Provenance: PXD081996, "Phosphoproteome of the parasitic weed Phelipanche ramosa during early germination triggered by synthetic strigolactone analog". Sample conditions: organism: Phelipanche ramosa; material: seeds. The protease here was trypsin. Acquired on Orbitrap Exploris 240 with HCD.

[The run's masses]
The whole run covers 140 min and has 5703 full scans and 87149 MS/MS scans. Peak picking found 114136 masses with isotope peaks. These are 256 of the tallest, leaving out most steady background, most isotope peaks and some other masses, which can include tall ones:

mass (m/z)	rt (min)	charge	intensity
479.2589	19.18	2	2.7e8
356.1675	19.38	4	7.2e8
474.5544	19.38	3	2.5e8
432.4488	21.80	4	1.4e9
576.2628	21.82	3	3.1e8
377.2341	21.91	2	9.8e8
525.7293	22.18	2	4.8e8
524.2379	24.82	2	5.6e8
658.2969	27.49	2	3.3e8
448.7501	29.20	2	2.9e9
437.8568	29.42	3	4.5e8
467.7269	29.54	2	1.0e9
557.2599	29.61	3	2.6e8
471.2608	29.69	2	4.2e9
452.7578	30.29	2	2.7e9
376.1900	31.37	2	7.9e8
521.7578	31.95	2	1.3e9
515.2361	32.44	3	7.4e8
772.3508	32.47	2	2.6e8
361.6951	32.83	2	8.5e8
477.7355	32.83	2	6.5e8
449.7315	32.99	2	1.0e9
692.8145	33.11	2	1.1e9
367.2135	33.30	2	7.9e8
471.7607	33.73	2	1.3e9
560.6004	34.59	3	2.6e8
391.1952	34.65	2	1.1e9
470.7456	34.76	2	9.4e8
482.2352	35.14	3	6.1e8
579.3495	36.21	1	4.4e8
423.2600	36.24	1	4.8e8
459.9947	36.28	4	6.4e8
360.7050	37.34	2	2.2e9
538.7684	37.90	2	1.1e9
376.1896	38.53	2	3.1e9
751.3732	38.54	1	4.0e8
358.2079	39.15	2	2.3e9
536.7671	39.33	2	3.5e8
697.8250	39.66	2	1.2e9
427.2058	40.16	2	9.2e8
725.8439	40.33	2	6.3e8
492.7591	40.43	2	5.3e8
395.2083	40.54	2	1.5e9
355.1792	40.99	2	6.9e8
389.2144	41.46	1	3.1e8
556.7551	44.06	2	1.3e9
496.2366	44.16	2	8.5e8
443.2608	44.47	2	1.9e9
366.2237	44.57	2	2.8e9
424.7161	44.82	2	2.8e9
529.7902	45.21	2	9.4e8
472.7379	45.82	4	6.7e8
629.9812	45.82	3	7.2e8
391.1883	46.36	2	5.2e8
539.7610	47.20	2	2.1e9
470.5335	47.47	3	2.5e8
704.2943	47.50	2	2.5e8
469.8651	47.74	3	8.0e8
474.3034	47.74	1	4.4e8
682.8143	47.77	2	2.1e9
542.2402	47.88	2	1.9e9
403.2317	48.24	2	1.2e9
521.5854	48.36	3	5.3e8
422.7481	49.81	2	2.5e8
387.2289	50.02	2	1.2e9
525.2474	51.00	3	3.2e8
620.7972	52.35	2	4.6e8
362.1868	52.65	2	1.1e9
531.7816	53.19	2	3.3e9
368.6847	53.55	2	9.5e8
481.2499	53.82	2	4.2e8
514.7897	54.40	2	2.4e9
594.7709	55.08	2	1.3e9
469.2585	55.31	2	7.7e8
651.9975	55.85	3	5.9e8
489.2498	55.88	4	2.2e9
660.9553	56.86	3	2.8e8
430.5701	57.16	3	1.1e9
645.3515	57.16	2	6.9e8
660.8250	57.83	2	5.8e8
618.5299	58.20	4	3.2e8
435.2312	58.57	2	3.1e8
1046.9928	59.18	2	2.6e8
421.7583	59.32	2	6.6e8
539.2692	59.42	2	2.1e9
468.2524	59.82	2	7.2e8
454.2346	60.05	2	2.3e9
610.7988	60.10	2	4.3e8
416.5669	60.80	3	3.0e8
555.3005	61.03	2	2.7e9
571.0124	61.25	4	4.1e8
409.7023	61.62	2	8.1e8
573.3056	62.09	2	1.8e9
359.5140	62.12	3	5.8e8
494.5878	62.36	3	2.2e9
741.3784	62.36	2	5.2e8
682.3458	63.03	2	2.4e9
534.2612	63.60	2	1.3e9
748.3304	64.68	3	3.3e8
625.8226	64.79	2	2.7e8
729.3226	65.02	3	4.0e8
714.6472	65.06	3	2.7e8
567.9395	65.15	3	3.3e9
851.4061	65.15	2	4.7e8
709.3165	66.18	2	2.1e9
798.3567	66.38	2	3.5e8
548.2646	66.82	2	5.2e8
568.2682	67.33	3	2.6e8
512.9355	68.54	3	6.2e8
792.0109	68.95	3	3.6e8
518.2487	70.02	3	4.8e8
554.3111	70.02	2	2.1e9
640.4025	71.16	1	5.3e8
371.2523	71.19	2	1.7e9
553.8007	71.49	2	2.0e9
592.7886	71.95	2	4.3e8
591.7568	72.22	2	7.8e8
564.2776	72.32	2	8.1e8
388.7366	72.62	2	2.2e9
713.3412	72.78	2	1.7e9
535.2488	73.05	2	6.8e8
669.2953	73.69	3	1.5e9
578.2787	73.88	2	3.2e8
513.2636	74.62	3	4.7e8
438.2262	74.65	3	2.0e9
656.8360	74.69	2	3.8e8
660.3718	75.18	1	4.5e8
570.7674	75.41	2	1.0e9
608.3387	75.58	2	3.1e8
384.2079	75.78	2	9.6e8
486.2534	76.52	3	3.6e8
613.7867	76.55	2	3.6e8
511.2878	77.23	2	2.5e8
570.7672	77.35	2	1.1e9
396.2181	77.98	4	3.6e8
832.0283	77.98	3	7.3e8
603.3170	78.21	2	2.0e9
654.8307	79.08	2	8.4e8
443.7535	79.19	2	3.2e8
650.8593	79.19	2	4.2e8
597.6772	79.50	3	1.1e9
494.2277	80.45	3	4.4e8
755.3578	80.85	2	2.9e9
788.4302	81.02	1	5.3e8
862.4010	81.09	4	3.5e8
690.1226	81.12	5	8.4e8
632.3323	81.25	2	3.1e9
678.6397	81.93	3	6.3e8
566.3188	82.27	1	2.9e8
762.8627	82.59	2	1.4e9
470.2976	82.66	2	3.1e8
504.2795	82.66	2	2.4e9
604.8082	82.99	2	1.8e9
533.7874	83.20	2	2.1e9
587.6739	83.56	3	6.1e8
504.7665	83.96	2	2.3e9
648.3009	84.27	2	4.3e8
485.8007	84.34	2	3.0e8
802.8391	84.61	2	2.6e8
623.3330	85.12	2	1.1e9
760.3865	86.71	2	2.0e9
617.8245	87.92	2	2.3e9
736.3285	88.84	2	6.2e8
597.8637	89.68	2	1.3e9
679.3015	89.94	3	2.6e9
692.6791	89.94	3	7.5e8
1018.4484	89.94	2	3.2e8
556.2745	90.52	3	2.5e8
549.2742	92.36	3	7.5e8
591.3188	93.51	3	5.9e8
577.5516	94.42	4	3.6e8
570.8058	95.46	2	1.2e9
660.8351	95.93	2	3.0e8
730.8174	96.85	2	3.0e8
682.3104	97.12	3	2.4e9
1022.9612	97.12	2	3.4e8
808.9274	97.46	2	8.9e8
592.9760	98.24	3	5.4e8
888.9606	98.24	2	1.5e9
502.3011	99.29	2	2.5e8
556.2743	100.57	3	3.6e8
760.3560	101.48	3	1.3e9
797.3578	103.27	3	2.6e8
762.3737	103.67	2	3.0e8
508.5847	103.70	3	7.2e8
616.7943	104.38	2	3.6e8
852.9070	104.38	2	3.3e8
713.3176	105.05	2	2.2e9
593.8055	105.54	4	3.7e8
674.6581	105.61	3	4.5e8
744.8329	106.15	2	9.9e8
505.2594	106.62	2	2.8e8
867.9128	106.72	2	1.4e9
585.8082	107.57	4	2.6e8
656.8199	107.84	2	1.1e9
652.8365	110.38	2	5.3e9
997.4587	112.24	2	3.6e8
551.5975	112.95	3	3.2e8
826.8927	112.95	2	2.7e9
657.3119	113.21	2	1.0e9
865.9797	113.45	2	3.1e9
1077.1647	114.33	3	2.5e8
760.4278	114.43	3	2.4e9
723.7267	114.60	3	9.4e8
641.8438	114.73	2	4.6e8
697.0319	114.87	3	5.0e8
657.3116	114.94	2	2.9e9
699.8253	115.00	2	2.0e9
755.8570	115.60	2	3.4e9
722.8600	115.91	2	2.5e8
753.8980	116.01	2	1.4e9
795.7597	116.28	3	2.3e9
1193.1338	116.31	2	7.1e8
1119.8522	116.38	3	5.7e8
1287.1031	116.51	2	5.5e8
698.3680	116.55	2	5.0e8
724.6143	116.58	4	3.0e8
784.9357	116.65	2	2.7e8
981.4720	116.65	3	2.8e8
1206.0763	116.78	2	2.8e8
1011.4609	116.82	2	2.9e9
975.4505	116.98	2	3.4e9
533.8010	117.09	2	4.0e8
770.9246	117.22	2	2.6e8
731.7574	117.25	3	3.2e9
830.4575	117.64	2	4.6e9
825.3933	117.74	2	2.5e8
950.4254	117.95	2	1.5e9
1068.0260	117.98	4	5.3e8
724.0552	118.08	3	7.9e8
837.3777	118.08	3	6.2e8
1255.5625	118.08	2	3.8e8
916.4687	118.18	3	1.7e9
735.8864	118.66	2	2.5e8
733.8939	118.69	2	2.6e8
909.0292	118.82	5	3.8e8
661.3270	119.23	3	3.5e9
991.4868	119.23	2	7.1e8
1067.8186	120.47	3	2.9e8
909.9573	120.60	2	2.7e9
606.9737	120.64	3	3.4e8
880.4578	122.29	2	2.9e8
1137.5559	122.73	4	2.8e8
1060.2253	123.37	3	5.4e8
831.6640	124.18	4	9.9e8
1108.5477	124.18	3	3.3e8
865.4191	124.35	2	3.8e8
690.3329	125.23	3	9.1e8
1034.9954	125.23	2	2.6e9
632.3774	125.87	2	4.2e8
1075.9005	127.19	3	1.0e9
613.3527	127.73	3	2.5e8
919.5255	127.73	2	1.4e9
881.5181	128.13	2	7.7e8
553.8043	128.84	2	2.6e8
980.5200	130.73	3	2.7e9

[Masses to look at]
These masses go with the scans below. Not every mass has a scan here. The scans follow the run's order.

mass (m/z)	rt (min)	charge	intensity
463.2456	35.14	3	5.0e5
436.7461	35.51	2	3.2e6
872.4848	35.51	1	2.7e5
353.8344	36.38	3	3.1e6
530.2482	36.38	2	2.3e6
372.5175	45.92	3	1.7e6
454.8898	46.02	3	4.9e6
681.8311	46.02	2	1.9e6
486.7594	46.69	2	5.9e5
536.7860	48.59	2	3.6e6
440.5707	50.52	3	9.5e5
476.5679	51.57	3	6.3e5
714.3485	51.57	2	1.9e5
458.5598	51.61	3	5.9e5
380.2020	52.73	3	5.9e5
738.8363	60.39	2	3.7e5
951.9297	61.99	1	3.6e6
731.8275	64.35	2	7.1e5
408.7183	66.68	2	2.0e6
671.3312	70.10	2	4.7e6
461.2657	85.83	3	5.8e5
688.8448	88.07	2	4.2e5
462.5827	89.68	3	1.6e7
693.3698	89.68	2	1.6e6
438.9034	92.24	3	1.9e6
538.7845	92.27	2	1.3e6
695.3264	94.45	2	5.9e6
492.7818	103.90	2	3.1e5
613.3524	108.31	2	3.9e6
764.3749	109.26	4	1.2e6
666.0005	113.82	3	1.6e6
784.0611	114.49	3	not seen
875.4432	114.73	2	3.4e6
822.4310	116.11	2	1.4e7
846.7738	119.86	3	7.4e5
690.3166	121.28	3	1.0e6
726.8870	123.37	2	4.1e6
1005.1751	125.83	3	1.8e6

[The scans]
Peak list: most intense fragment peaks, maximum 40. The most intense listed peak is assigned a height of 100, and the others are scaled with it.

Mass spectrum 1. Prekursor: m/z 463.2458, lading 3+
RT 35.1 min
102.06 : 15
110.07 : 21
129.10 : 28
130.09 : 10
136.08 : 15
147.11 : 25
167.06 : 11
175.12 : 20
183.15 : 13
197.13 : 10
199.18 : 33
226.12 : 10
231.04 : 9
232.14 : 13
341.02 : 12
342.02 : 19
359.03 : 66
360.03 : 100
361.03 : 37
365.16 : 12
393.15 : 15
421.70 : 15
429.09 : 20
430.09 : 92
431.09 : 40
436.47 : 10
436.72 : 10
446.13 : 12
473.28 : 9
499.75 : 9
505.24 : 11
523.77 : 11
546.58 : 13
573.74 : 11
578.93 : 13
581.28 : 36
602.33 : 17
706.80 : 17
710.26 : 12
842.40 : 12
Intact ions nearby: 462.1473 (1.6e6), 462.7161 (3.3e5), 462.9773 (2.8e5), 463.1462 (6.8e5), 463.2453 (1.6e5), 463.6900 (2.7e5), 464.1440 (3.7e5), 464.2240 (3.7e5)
Peptide matches:
- IIYGVHDEAKDK (prob. 0.90)
Fragment ions: y10++ = 581.28, a2 = 199.18, y1-H2O = 129.10, y1 = 147.11, H immonium = 110.07, Y immonium = 136.08, y7++ = 421.70, E immonium = 102.06, y7 = 842.40, y1-NH3 = 130.09, b9++ = 499.75

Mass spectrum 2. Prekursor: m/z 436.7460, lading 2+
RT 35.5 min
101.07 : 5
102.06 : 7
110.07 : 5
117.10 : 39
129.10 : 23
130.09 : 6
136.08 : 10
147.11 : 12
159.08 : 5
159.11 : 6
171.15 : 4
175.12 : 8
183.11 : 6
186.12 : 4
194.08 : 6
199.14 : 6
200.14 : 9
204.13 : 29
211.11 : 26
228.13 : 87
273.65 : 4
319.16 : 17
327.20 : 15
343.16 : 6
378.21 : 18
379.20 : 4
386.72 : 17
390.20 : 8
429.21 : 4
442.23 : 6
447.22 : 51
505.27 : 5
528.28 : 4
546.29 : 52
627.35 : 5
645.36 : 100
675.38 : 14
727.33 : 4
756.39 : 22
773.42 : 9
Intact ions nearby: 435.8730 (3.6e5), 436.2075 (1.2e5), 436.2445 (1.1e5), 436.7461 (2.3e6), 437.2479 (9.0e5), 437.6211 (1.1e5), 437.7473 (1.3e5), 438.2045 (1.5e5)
Peptide matches:
- VQVVGADGK (prob. 0.99)
Fragment ions: y7 = 645.36, b2 = 228.13, y6 = 546.29, y5 = 447.22, y2 = 204.13, b2-NH3 = 211.11, y1-H2O = 129.10, y8-NH3 = 756.39, y8-H2O++ = 378.21, y3 = 319.16, b3 = 327.20, y1 = 147.11, y8 = 773.42, a2 = 200.14, y4 = 390.20, y1-NH3 = 130.09, int VV = 199.14, int VGAD = 343.16, y7-H2O = 627.35, Q immonium = 101.07, y5-H2O = 429.21, int VV-CO = 171.15, y2-H2O = 186.12, y6++ = 273.65, y6-H2O = 528.28

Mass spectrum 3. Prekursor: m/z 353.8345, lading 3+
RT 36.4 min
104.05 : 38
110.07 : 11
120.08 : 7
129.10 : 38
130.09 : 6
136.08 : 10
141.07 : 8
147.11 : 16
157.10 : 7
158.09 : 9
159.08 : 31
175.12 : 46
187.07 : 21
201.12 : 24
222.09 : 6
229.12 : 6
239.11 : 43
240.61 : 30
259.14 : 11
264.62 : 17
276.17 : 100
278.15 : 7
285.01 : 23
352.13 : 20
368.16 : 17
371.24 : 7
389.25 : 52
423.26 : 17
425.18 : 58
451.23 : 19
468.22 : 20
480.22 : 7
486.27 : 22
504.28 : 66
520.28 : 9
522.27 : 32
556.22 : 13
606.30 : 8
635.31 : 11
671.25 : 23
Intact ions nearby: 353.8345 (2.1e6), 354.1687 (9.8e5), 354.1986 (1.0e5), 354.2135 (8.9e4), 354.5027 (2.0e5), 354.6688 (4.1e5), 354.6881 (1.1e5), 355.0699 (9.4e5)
Peptide matches:
- THEGMDLTR (prob. 0.99)
Fragment ions: y2 = 276.17, y4 = 504.28, b4 = 425.18, y3 = 389.25, y1 = 175.12, b2 = 239.11, M immonium = 104.05, int EG-CO = 159.08, int DL-CO = 201.12, b6 = 671.25, y4-H2O = 486.27, int EG = 187.07, b3 = 368.16, b5 = 556.22, H immonium = 110.07, y2-NH3 = 259.14, y1-NH3 = 158.09, y3-H2O = 371.24, int DL = 229.12

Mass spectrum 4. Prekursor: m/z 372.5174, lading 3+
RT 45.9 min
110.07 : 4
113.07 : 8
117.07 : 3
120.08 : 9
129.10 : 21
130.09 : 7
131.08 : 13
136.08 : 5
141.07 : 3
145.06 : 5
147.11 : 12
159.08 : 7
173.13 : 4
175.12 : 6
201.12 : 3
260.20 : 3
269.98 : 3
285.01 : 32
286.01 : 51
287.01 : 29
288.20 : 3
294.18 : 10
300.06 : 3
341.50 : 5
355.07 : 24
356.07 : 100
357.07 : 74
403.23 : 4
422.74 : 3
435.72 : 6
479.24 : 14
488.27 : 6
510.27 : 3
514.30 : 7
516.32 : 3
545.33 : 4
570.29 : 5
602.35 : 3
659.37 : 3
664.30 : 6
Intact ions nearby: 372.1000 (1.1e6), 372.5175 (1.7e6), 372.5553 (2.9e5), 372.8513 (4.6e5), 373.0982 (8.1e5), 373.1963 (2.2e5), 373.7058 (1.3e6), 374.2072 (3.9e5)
Peptide matches:
- GTSGDKFEFK (prob. 0.99)
Fragment ions: y1-H2O = 129.10, y8++ = 479.24, a2 = 131.08, y1 = 147.11, y2 = 294.18, F immonium = 120.08, y1-NH3 = 130.09, b2 = 159.08, y7++ = 435.72, y4 = 570.29, b2-H2O = 141.07

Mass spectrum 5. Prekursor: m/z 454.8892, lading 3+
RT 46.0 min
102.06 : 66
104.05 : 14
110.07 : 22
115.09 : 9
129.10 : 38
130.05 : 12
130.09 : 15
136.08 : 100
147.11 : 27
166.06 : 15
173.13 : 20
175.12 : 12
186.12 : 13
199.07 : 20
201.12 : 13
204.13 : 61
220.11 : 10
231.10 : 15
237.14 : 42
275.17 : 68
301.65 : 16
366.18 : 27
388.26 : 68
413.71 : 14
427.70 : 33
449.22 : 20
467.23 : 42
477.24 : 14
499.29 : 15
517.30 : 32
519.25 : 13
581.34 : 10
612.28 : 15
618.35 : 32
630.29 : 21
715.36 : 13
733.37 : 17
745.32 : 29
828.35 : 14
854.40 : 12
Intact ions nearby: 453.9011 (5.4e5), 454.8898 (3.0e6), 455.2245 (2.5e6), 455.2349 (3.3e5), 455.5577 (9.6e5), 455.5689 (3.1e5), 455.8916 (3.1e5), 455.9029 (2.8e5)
Peptide matches:
- VHETYDTELAGK (prob. 0.99)
Fragment ions: Y immonium = 136.08, y4 = 388.26, y3 = 275.17, E immonium = 102.06, y2 = 204.13, b2 = 237.14, b4 = 467.23, y1-H2O = 129.10, y6 = 618.35, y5 = 517.30, b6 = 745.32, b3 = 366.18, y1 = 147.11, H immonium = 110.07, b5 = 630.29, parent-NH3+++ = 449.22, y7 = 733.37, y5-H2O = 499.29, b5-H2O = 612.28, y1-NH3 = 130.09, int ET = 231.10, b7-H2O = 828.35, y2-H2O = 186.12, y7-H2O = 715.36

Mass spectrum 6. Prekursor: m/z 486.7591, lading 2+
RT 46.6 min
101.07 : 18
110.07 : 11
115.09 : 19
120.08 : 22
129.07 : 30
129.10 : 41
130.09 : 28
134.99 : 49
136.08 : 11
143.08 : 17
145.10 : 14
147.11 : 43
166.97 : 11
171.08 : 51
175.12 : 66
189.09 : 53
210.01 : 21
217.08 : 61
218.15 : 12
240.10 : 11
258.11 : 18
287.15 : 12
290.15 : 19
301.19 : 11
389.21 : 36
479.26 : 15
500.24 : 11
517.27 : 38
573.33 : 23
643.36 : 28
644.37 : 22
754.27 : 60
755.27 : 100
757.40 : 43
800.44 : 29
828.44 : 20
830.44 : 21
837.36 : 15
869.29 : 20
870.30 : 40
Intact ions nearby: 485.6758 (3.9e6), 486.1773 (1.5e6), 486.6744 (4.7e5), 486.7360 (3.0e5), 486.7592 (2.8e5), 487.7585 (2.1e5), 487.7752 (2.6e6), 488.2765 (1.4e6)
Peptide matches:
- AADAAGEVLR (prob. 0.85)
- other (prob. 0.15)
Fragment ions: y1 = 175.12, y5 = 573.33, y6 = 644.37, y8 = 830.44, a2 = 115.09, b3 = 258.11, b2 = 143.08, b3-H2O = 240.10

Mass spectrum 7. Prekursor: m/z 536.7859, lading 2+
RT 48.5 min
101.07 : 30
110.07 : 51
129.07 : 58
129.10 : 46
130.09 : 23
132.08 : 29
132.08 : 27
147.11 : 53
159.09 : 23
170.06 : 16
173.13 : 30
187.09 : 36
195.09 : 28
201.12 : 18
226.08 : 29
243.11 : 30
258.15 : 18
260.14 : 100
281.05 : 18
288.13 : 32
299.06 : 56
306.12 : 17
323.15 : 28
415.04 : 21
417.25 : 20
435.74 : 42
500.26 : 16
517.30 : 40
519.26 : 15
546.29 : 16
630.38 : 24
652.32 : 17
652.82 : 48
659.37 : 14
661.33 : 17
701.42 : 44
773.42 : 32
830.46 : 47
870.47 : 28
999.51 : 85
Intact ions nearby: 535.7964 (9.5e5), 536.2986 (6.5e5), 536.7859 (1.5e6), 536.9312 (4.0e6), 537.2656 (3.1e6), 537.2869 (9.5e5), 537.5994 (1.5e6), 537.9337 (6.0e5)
Peptide matches: no reliable match

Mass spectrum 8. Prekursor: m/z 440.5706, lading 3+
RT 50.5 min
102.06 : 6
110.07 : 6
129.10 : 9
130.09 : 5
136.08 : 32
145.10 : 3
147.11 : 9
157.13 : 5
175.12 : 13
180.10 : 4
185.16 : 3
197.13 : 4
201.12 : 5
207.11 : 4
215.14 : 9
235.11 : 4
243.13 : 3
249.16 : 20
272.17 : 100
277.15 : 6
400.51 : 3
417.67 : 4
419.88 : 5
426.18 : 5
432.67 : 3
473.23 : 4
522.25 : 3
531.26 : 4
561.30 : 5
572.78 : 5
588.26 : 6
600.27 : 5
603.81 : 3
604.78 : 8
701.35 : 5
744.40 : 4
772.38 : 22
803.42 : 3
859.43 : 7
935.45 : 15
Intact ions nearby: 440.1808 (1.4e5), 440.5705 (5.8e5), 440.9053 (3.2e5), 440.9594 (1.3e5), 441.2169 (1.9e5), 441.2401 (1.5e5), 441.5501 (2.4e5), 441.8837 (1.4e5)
Peptide matches:
- IYAIDTKENPR (prob. 0.98)
Fragment ions: y2 = 272.17, Y immonium = 136.08, a2 = 249.16, y1 = 175.12, y7 = 859.43, E immonium = 102.06, b2 = 277.15, int YA = 235.11, int TKEN = 473.23, int YA-CO = 207.11, y6 = 744.40, y10++ = 603.81

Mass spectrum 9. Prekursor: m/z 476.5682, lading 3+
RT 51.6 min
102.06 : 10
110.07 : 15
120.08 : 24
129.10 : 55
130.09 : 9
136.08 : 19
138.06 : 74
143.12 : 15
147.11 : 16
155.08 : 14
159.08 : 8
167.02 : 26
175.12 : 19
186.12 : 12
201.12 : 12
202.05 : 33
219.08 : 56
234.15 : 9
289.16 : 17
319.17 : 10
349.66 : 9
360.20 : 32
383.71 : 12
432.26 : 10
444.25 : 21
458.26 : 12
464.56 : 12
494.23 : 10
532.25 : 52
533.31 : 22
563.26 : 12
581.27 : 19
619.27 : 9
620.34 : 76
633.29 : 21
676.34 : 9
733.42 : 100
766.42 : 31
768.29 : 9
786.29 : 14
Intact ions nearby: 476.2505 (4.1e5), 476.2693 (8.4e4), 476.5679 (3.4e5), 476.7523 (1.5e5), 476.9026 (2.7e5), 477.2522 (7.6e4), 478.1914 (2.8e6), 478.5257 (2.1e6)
Peptide matches:
- GGHELSLTTGN[+0.9840]AGGR (prob. 0.98)
Fragment ions: y6 = 532.25, y4 = 360.20, y7 = 633.29, y1 = 175.12, b6 = 581.27, y3 = 289.16, H immonium = 110.07, b6-H2O = 563.26, b5 = 494.23, E immonium = 102.06, b7-H2O = 676.34

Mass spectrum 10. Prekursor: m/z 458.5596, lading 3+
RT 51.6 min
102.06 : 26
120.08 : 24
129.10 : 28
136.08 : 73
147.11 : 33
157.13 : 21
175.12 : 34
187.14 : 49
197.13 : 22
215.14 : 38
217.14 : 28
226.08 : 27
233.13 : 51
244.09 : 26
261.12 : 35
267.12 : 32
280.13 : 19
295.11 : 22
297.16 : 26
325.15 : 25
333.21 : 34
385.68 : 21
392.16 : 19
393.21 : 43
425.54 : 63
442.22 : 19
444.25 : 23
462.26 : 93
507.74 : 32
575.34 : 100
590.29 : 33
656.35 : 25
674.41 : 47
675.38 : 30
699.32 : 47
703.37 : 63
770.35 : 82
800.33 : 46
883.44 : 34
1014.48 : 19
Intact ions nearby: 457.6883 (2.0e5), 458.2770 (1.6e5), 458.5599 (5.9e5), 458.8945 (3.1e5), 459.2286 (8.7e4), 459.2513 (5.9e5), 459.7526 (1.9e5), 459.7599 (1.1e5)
Peptide matches:
- VPYMIASGNHER (prob. 0.99)
Fragment ions: y7 = 770.35, Y immonium = 136.08, y11+++ = 425.54, y6 = 699.32, y1 = 175.12, y8 = 883.44, y9++ = 507.74, E immonium = 102.06, b2 = 197.13, y7++ = 385.68, int PYM = 392.16, y8++ = 442.22, y9 = 1014.48

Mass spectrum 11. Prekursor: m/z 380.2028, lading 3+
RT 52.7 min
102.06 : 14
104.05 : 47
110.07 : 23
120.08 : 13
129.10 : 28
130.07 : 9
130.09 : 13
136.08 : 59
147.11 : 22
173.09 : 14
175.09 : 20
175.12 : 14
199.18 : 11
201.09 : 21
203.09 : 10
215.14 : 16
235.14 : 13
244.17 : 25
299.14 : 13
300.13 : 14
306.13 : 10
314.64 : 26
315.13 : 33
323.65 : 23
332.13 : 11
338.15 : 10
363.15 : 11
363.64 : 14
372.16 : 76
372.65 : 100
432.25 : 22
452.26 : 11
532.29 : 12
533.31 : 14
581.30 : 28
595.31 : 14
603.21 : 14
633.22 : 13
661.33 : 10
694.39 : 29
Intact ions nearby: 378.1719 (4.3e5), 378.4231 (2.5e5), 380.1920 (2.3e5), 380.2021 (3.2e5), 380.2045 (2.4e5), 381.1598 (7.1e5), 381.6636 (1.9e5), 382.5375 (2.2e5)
Peptide matches:
- MAEILEAHPK (prob. 0.99)
Fragment ions: M immonium = 104.05, y6 = 694.39, y5 = 581.30, y1-H2O = 129.10, y2 = 244.17, H immonium = 110.07, y1 = 147.11, a2 = 175.09, E immonium = 102.06, y1-NH3 = 130.09, b3 = 332.13, y4 = 452.26, b2 = 203.09, int EAH = 338.15

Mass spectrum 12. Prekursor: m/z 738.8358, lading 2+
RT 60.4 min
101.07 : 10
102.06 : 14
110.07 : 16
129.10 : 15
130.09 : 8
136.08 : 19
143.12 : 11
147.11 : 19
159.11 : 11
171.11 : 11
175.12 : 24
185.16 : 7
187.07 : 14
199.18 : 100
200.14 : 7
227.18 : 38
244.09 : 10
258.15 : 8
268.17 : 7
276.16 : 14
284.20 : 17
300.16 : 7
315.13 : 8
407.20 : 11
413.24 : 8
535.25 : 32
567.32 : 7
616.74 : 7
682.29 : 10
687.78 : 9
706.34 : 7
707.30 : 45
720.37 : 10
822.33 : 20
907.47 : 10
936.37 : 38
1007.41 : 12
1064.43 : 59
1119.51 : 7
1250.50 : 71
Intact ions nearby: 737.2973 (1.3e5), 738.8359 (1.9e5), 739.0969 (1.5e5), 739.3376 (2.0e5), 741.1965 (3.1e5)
Peptide matches:
- LLGEGANDGDGAMEK (prob. 0.99)
Fragment ions: a2 = 199.18, y13 = 1250.50, y11 = 1064.43, y7 = 707.30, y9 = 936.37, b2 = 227.18, y5 = 535.25, y8 = 822.33, y1 = 147.11, b3 = 284.20, y1-H2O = 129.10, int GE = 187.07, y2 = 276.16, E immonium = 102.06, y10 = 1007.41, int LG = 171.11, y3 = 407.20, int LG-CO = 143.12, y14++ = 682.29, int GEG = 244.09, y2-H2O = 258.15, b4 = 413.24, int GEGA = 315.13, y1-NH3 = 130.09, int LGE = 300.16, y13-H2O++ = 616.74

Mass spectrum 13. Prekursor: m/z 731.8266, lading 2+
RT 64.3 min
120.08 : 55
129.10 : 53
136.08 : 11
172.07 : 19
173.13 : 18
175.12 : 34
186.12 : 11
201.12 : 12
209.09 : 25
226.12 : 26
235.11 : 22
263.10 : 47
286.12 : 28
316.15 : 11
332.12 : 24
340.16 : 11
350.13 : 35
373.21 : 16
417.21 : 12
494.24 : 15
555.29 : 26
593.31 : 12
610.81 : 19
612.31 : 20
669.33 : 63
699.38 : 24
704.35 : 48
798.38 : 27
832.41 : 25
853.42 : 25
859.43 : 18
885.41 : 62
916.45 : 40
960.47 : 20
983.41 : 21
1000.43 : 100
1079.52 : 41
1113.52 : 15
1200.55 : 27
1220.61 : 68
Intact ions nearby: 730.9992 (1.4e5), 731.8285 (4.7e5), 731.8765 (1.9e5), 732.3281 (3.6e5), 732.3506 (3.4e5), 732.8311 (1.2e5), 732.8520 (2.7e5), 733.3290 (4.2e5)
Peptide matches:
- FDSLDSEGGPGPER (prob. 0.99)
Fragment ions: y10 = 1000.43, y7 = 669.33, y9 = 885.41, F immonium = 120.08, b2 = 263.10, b3 = 350.13, y1 = 175.12, y8 = 798.38, y12 = 1200.55, y5 = 555.29, b3-H2O = 332.12, a2 = 235.11, y10-NH3 = 983.41, y6 = 612.31, int SL-CO = 173.13, y11 = 1113.52, int SL = 201.12, int DSL = 316.15

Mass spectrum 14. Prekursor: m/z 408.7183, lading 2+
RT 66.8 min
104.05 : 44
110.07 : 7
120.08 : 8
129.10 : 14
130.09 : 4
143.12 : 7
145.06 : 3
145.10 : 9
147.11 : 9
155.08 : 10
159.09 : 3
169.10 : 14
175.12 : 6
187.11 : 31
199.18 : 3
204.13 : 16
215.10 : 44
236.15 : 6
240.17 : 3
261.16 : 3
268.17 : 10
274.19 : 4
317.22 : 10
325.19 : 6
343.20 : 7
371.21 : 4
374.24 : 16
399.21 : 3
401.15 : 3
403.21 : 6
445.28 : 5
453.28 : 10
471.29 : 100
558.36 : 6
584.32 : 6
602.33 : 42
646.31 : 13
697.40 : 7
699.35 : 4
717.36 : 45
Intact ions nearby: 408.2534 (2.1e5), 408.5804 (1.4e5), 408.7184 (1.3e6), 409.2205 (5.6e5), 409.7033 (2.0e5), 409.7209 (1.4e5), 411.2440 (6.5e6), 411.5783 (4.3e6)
Peptide matches:
- VDMPGLGK (prob. 0.99)
Fragment ions: y5 = 471.29, y7 = 717.36, M immonium = 104.05, b2 = 215.10, y6 = 602.33, a2 = 187.11, y2 = 204.13, y4 = 374.24, y1-H2O = 129.10, int PGL = 268.17, int PG = 155.08, y3 = 317.22, y1 = 147.11, int PGLG = 325.19, y5++ = 236.15, y7-H2O = 699.35, y1-NH3 = 130.09, int DMPG = 401.15, int MPGL = 399.21

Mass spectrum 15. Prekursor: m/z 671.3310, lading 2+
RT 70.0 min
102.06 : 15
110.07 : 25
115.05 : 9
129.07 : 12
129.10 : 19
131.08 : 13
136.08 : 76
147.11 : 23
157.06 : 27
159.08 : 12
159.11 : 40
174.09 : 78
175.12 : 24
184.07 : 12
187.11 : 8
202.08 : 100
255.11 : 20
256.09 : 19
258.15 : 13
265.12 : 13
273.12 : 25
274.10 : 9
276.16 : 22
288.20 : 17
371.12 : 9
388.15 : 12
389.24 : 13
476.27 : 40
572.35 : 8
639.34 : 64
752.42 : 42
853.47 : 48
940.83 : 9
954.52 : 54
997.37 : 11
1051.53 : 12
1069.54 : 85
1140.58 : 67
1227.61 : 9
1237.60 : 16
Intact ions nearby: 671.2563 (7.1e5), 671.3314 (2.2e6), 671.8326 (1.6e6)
Peptide matches:
- NSADTTIYSIEK (prob. 0.99)
Fragment ions: b2 = 202.08, y9 = 1069.54, a2 = 174.09, Y immonium = 136.08, y10 = 1140.58, y5 = 639.34, y8 = 954.52, y7 = 853.47, y6 = 752.42, y4 = 476.27, b3 = 273.12, y1 = 147.11, y2 = 276.16, b3-H2O = 255.11, b3-NH3 = 256.09, y1-H2O = 129.10, E immonium = 102.06, y2-H2O = 258.15, int SA-CO = 131.08, y3 = 389.24, b2-H2O = 184.07, b4 = 388.15, y9-H2O = 1051.53, int SA = 159.08, int SAD = 274.10, b4-NH3 = 371.12, y11 = 1227.61

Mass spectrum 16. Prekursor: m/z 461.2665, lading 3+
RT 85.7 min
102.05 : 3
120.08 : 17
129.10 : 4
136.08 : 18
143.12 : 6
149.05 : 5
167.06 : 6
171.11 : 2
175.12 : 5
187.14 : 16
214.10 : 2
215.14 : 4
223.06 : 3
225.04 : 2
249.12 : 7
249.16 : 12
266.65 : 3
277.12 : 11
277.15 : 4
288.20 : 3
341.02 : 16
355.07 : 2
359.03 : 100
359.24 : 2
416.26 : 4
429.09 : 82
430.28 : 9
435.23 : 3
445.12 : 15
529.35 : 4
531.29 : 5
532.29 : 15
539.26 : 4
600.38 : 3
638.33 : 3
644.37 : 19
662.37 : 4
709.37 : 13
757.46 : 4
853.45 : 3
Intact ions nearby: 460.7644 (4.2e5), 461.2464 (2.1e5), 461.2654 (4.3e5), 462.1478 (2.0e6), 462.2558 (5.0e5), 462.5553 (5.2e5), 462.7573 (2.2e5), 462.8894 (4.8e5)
Peptide matches:
- KQPDLAEAVAAIR (prob. 0.90)
Fragment ions: b2-H2O++ = 120.08, y4 = 430.28, y1 = 175.12, y5 = 529.35, y2 = 288.20, y6 = 600.38, E immonium = 102.05, b8 = 853.45, y3 = 359.24

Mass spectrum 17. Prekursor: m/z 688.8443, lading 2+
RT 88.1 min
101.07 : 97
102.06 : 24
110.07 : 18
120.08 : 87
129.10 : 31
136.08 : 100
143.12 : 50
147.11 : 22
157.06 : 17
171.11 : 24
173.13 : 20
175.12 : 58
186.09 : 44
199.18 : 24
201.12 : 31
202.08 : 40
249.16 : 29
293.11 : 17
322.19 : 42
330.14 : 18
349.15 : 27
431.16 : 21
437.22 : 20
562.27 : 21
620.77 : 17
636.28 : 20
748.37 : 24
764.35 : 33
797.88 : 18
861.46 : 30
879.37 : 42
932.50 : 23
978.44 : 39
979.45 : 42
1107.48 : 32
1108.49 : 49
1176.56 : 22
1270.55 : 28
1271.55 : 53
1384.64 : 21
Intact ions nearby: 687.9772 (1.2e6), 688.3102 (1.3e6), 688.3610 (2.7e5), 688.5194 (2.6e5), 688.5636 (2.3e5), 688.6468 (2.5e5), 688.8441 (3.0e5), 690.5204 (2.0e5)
Peptide matches:
- LSDEAIEETLEK (prob. 0.90)
Fragment ions: b2 = 201.12, y1-H2O = 129.10, y7 = 861.46, y6 = 748.37, E immonium = 102.06, y8 = 932.50, y1 = 147.11, y10 = 1176.56, a2 = 173.13

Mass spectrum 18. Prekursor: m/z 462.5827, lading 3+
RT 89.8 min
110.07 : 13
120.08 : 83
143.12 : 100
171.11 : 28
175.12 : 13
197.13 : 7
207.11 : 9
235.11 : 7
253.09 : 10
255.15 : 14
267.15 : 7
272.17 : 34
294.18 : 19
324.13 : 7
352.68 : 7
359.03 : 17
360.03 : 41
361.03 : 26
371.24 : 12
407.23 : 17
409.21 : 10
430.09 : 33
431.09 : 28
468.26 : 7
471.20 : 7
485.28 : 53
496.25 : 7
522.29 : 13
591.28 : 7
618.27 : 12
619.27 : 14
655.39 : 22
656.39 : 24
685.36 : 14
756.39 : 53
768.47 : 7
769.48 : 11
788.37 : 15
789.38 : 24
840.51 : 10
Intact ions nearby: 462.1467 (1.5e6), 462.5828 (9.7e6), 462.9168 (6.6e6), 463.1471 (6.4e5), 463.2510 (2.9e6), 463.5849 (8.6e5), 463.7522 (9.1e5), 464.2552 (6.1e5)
Peptide matches:
- FFDHAIGINVPR (prob. 0.99)
Fragment ions: F immonium = 120.08, y4 = 485.28, y2 = 272.17, y6 = 655.39, b7 = 788.37, y2-NH3 = 255.15, H immonium = 110.07, y1 = 175.12, b5 = 618.27, y3 = 371.24, int DHA = 324.13, y7 = 768.47, int FDHA = 471.20, a2 = 267.15, y4-NH3 = 468.26

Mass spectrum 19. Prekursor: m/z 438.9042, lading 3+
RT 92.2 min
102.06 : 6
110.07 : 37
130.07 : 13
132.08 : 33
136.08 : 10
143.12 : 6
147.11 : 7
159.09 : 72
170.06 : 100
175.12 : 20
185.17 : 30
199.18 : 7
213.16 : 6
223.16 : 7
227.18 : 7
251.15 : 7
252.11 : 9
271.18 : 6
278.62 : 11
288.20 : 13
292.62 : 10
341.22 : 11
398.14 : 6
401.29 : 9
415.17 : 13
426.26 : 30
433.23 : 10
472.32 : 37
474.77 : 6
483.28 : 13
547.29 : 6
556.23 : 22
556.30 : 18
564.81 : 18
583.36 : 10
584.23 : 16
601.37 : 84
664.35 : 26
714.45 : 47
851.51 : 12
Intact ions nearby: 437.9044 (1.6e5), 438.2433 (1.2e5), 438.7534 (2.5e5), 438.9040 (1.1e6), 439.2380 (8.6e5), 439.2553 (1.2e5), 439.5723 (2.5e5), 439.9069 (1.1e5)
Peptide matches: no peptide assigned

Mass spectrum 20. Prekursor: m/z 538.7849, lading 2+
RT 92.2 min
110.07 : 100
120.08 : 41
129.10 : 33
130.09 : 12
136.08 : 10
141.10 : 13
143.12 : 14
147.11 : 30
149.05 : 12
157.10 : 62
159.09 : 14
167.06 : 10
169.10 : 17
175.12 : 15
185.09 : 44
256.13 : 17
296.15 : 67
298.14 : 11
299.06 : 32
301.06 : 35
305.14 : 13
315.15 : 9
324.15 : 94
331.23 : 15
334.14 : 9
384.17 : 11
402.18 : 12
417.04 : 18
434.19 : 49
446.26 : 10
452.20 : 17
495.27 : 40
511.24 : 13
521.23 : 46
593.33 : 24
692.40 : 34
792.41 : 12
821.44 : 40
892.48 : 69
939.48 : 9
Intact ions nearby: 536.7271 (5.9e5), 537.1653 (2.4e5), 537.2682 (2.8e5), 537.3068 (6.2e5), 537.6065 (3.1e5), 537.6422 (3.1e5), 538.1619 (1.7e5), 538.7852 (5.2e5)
Peptide matches:
- SPAEVFDALK (prob. 0.99)
Fragment ions: y8 = 892.48, a2 = 157.10, b2 = 185.09, F immonium = 120.08, y9++ = 495.27, y7 = 821.44, y6 = 692.40, y1-H2O = 129.10, y1 = 147.11, y5 = 593.33, b3 = 256.13, y3 = 331.23, y1-NH3 = 130.09, int PAE = 298.14, y4 = 446.26, int FDA = 334.14

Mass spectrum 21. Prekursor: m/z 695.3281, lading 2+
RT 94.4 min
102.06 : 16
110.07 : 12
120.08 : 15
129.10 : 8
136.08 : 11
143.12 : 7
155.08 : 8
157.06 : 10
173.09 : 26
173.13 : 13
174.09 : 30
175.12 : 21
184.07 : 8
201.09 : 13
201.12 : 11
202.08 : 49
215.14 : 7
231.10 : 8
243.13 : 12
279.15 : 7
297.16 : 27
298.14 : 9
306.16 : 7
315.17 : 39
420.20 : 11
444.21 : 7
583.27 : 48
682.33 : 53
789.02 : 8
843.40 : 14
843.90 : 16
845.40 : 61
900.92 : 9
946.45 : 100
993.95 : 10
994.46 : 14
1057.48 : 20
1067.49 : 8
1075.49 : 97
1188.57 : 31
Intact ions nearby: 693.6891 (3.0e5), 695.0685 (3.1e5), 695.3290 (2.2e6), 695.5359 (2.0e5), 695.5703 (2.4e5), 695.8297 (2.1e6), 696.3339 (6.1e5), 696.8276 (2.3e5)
Peptide matches:
- NSLETYVYNMR (prob. 0.99)
Fragment ions: y7 = 946.45, y8 = 1075.49, y6 = 845.40, y5 = 682.33, b2 = 202.08, y4 = 583.27, b3 = 315.17, y9 = 1188.57, a2 = 174.09, b3-H2O = 297.16, y1 = 175.12, y8-H2O = 1057.48, E immonium = 102.06, int SL-CO = 173.13, int LE = 243.13, Y immonium = 136.08, y3 = 420.20, int SL = 201.12, b3-NH3 = 298.14, b2-H2O = 184.07, int ET = 231.10, b4 = 444.21, y2 = 306.16, int LE-CO = 215.14

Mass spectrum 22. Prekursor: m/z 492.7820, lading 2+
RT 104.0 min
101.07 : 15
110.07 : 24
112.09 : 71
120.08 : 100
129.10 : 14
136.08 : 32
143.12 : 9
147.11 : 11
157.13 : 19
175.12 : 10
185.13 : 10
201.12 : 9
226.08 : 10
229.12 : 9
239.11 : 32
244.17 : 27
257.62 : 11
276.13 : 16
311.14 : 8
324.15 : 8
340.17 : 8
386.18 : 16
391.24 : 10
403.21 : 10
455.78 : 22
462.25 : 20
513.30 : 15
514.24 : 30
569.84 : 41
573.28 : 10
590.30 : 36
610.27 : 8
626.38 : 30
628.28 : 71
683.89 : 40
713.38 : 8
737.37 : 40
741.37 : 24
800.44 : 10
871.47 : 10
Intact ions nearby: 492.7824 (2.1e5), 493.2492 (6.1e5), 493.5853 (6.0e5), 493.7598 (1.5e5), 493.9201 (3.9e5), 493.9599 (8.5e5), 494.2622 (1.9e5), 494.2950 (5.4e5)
Peptide matches:
- IAYFVFPK (prob. 0.95)
Fragment ions: F immonium = 120.08, Y immonium = 136.08, y2 = 244.17, a2 = 157.13, y1-H2O = 129.10, y1 = 147.11, b2 = 185.13, y3 = 391.24, y7 = 871.47, y6 = 800.44

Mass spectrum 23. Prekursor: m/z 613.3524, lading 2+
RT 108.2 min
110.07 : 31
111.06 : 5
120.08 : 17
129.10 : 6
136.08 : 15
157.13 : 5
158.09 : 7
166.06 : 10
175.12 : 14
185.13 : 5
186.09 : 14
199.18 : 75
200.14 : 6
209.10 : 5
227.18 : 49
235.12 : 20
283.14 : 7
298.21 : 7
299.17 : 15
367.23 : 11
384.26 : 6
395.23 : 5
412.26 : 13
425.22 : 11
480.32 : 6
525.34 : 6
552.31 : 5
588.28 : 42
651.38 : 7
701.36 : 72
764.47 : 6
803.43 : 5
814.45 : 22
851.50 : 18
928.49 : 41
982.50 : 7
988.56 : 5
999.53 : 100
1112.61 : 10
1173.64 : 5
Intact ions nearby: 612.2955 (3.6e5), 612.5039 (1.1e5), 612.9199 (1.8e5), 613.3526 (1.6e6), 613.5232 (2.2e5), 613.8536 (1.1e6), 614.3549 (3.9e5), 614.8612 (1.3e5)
Peptide matches:
- LLANILYSYR (prob. 0.99)
Fragment ions: y8 = 999.53, a2 = 199.18, y5 = 701.36, b2 = 227.18, y4 = 588.28, y7 = 928.49, y6 = 814.45, Y immonium = 136.08, int LAN = 299.17, y1 = 175.12, int AN = 186.09, b4 = 412.26, y3 = 425.22, y9 = 1112.61, y8-NH3 = 982.50, y1-NH3 = 158.09, b3 = 298.21, b5 = 525.34, a4 = 384.26, int LA = 185.13, b4-NH3 = 395.23, int LA-CO = 157.13

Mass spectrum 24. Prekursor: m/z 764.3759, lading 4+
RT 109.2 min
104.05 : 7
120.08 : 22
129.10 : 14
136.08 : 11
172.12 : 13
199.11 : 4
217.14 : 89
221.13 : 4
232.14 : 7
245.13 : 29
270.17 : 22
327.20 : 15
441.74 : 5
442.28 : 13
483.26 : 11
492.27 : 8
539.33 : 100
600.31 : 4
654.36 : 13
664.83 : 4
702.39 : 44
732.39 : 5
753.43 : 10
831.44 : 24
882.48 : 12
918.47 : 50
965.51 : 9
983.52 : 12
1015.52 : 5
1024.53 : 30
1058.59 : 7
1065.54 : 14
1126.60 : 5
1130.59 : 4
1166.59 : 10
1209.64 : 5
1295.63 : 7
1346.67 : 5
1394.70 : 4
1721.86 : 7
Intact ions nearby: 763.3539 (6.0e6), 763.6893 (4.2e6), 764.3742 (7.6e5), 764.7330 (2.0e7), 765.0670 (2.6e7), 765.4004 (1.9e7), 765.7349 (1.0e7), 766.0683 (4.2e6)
Peptide matches:
- N[+0.9840]GDAGMVKMTPTKPMVVETFSEYPPLGR at M+1 (prob. 0.90)
Fragment ions: y5 = 539.33, y8 = 918.47, y6 = 702.39, y18++ = 1024.53, y7 = 831.44, y5++ = 270.17, F immonium = 120.08, int PTK = 327.20, y9 = 1065.54, int PTKPMV = 654.36, y4 = 442.28, Y immonium = 136.08, y10 = 1166.59, y15 = 1721.86, y11 = 1295.63, M immonium = 104.05, y2 = 232.14, y18-H2O++ = 1015.52, y12 = 1394.70, int TP = 199.11

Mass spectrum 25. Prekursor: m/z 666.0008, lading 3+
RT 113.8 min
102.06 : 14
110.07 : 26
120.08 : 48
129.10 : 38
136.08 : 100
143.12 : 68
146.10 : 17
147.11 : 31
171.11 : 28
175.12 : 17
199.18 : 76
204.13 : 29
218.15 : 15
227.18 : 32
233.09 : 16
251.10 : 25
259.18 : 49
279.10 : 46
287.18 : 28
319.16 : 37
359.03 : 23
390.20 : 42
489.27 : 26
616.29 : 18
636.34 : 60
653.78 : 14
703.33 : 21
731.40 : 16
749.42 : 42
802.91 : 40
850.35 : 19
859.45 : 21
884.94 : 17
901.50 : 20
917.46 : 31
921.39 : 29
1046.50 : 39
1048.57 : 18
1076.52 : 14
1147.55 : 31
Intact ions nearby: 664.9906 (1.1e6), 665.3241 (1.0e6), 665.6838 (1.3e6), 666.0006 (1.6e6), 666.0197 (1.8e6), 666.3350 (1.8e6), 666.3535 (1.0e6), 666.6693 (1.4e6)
Peptide matches:
- YDIGTGFGHFGIAVEDVAK (prob. 0.90)
Fragment ions: Y immonium = 136.08, F immonium = 120.08, b2 = 279.10, y16++ = 802.91, y1-H2O = 129.10, y1 = 147.11, H immonium = 110.07, a2 = 251.10, y17++ = 859.45, y9 = 901.50, y10 = 1048.57, y7 = 731.40, y2 = 218.15, E immonium = 102.06

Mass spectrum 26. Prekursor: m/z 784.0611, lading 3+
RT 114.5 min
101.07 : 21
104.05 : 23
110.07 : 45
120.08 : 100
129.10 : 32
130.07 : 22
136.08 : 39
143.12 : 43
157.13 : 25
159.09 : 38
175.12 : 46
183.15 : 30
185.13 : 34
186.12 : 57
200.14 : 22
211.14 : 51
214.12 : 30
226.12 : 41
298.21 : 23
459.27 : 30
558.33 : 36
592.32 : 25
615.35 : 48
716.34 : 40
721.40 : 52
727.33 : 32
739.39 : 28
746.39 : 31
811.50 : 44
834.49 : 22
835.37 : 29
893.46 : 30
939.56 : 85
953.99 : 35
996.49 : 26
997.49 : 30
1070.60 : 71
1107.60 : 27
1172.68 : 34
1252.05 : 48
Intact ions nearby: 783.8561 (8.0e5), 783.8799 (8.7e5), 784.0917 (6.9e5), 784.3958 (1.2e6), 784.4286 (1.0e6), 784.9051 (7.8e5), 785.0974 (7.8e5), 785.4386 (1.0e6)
Peptide matches:
- AGLSDPNRPIASFMFMGPTGVGK (prob. 0.60)
- other (prob. 0.40)
Fragment ions: F immonium = 120.08, y2-H2O = 186.12, y7 = 615.35, y18++ = 953.99, y1-H2O = 129.10, y8 = 746.39, int GVG = 214.12, y9 = 893.46, M immonium = 104.05, a2 = 101.07

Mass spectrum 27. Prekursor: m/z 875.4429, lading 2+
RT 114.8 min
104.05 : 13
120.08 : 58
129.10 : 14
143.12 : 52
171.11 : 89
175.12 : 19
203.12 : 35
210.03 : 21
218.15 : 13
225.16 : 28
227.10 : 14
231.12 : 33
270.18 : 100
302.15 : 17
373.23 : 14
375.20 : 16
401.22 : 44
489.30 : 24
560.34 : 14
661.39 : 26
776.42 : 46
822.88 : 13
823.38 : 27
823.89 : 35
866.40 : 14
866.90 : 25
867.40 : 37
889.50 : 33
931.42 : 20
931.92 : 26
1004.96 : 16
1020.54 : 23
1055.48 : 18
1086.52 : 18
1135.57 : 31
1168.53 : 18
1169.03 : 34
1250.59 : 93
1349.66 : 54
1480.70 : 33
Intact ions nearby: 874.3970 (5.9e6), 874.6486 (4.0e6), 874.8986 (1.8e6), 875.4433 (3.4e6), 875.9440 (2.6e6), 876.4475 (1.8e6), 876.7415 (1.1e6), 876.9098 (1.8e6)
Peptide matches:
- VAVMVDDMIDTAGTIAK (prob. 0.99)
Fragment ions: b3 = 270.18, y12 = 1250.59, b2 = 171.11, y13 = 1349.66, a2 = 143.12, y8 = 776.42, b4 = 401.22, int VM-CO = 203.12, y9 = 889.50, y14 = 1480.70, int VM = 231.12, y11 = 1135.57, y7 = 661.39, y5 = 489.30, y10 = 1020.54, int AVM = 302.15, a4 = 373.23, y6 = 560.34, y1-H2O = 129.10, M immonium = 104.05, y2 = 218.15

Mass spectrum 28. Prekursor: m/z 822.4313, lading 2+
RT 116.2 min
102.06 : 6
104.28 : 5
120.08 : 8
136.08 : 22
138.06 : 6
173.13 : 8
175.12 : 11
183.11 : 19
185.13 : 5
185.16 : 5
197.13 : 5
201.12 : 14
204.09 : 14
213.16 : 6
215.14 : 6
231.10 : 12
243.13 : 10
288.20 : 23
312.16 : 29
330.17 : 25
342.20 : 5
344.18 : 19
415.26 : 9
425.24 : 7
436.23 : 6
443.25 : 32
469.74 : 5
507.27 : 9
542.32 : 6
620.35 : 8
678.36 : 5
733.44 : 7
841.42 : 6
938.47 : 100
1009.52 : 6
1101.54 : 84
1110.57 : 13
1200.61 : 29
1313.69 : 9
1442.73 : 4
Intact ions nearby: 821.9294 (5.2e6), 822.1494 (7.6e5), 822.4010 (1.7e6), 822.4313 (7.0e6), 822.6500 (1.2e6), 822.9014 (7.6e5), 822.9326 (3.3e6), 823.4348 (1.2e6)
Peptide matches: unknown

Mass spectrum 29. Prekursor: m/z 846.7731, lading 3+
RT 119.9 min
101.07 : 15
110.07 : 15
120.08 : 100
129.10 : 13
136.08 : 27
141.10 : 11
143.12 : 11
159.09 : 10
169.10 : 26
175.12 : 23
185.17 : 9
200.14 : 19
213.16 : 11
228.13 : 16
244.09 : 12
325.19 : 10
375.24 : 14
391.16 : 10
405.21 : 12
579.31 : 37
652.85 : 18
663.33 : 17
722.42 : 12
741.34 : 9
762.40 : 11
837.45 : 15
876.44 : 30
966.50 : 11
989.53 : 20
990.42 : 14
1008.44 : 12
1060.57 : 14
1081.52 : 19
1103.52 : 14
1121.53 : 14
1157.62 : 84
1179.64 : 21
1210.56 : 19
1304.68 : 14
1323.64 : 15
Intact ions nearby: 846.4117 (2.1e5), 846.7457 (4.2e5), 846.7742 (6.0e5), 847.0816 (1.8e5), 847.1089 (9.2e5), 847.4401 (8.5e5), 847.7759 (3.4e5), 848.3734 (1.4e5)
Peptide matches:
- LYQMQESGALLFPAINVNDSVTK (prob. 0.90)
Fragment ions: F immonium = 120.08, y11 = 1157.62, y11++ = 579.31, y8 = 876.44, Y immonium = 136.08, int PA = 169.10, y9 = 989.53, int IN-CO = 200.14, y12++ = 652.85, y6 = 663.33, int IN = 228.13, Q immonium = 101.07, y10 = 1060.57, b10-H2O = 1103.52, b10 = 1121.53, y12 = 1304.68, y1-H2O = 129.10, b3 = 405.21, b9 = 1008.44, y7 = 762.40, int PA-CO = 141.10

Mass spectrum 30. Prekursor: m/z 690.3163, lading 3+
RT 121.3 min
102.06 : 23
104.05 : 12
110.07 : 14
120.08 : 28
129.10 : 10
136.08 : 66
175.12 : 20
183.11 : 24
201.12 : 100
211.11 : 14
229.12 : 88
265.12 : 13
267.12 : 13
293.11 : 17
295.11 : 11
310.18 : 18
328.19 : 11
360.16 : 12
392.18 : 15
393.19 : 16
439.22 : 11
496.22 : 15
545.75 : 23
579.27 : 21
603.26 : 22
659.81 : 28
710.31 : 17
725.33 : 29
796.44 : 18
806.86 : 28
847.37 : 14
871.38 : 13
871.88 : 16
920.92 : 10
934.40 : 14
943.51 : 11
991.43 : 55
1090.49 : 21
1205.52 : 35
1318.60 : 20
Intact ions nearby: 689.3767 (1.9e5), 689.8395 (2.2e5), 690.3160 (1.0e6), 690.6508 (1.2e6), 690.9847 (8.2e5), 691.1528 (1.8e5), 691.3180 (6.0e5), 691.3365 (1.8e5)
Peptide matches:
- EVVEYMLDVGSHMWSMR (prob. 0.99)
Fragment ions: a2 = 201.12, b2 = 229.12, Y immonium = 136.08, y8 = 991.43, y10 = 1205.52, y12++ = 725.33, y11++ = 659.81, y13++ = 806.86, y9++ = 545.75, a1 = 102.06, y10++ = 603.26, y9 = 1090.49, y4 = 579.27, y11 = 1318.60, y1 = 175.12, b3-H2O = 310.18, int EY = 293.11, y5 = 710.31, y14++ isotope = 871.88, y3 = 393.19, int VEY = 392.18, y8++ = 496.22, H immonium = 110.07, b2-H2O = 211.11, y6 = 847.37, y7 = 934.40, int YM-CO = 267.12, y14++ = 871.38, int EY-CO = 265.12, M immonium = 104.05, int MLD = 360.16, int YM = 295.11, b4-H2O = 439.22, b3 = 328.19, y15++ = 920.92

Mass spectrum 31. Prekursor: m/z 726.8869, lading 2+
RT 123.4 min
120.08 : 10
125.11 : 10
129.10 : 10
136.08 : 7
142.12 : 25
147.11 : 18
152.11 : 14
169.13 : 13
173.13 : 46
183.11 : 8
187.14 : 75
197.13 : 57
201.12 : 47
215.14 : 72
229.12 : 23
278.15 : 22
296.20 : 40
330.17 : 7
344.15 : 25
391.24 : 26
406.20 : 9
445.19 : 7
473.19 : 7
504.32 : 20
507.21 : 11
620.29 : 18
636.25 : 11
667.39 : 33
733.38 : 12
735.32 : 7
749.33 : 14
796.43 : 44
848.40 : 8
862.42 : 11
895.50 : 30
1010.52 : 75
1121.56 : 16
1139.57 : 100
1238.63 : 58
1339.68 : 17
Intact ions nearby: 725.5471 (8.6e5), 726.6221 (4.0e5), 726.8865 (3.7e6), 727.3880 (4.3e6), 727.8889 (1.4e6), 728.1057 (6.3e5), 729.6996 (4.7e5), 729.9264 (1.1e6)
Peptide matches:
- LTVEDVEYLLMK (prob. 0.99)
Fragment ions: y9 = 1139.57, y8 = 1010.52, a2 = 187.14, b2 = 215.14, y10 = 1238.63, b2-H2O = 197.13, int TV = 201.12, int TV-CO = 173.13, y6 = 796.43, b3-H2O = 296.20, y5 = 667.39, y7 = 895.50, y3 = 391.24, int VED = 344.15, int VE = 229.12, y2 = 278.15, y4 = 504.32, y1 = 147.11, y11 = 1339.68, y9-H2O = 1121.56, int DVEY = 507.21, y1-H2O = 129.10, int EYL = 406.20, int TV-H2O = 183.11, Y immonium = 136.08, int TVE = 330.17, int TVED = 445.19, int EDVE = 473.19

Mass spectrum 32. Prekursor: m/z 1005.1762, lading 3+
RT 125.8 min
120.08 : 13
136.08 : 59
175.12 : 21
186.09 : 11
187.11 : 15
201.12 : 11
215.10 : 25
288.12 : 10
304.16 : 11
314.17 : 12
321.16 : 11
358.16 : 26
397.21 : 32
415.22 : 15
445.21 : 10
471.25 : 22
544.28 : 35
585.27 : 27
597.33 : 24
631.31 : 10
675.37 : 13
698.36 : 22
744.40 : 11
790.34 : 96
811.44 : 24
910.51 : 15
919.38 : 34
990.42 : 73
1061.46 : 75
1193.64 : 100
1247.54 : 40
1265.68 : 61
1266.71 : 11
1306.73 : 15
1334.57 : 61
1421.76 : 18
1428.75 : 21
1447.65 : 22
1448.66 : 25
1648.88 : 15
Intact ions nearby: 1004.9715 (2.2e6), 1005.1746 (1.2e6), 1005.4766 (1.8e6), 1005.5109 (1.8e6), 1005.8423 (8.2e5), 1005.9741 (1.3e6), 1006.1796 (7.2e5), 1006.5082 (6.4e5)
Peptide matches:
- GGAFTGEVSAEM[+15.9949]LVNLDIPWVILGHSER (prob. 0.90)
Fragment ions: y10 = 1193.64, y5 = 585.27, y7 = 811.44, y10++ = 597.33, y6 = 698.36, y1 = 175.12, y12 = 1421.76, y8 = 910.51, y11 = 1306.73, y14 = 1648.88, F immonium = 120.08, y2 = 304.16, b3 = 186.09, int TGE = 288.12

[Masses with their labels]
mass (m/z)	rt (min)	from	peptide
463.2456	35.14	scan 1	IIYGVHDEAKDK
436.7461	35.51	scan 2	VQVVGADGK
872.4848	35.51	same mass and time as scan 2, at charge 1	VQVVGADGK
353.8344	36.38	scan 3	THEGMDLTR
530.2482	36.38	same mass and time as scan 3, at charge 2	THEGMDLTR
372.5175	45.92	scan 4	GTSGDKFEFK
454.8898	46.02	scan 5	VHETYDTELAGK
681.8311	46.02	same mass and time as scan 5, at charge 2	VHETYDTELAGK
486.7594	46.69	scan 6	AADAAGEVLR
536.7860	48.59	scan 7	no label
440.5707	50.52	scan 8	IYAIDTKENPR
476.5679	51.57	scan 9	GGHELSLTTGN[+0.9840]AGGR
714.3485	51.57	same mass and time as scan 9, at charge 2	GGHELSLTTGN[+0.9840]AGGR
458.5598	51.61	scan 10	VPYMIASGNHER
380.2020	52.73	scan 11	MAEILEAHPK
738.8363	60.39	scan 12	LLGEGANDGDGAMEK
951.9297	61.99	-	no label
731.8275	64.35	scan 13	FDSLDSEGGPGPER
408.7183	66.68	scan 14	VDMPGLGK
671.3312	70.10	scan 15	NSADTTIYSIEK
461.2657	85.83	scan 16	KQPDLAEAVAAIR
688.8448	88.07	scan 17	LSDEAIEETLEK
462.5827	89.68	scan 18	FFDHAIGINVPR
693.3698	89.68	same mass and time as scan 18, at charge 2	FFDHAIGINVPR
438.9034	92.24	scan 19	no label
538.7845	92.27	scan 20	SPAEVFDALK
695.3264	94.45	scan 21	NSLETYVYNMR
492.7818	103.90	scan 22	IAYFVFPK
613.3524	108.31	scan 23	LLANILYSYR
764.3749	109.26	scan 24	N[+0.9840]GDAGMVKMTPTKPMVVETFSEYPPLGR at M+1
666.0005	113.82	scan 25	YDIGTGFGHFGIAVEDVAK
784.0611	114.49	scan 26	AGLSDPNRPIASFMFMGPTGVGK (uncertain)
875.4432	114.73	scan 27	VAVMVDDMIDTAGTIAK
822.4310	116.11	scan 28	no label
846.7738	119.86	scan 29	LYQMQESGALLFPAINVNDSVTK
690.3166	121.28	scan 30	EVVEYMLDVGSHMWSMR
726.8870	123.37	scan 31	LTVEDVEYLLMK
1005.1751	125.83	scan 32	GGAFTGEVSAEM[+15.9949]LVNLDIPWVILGHSER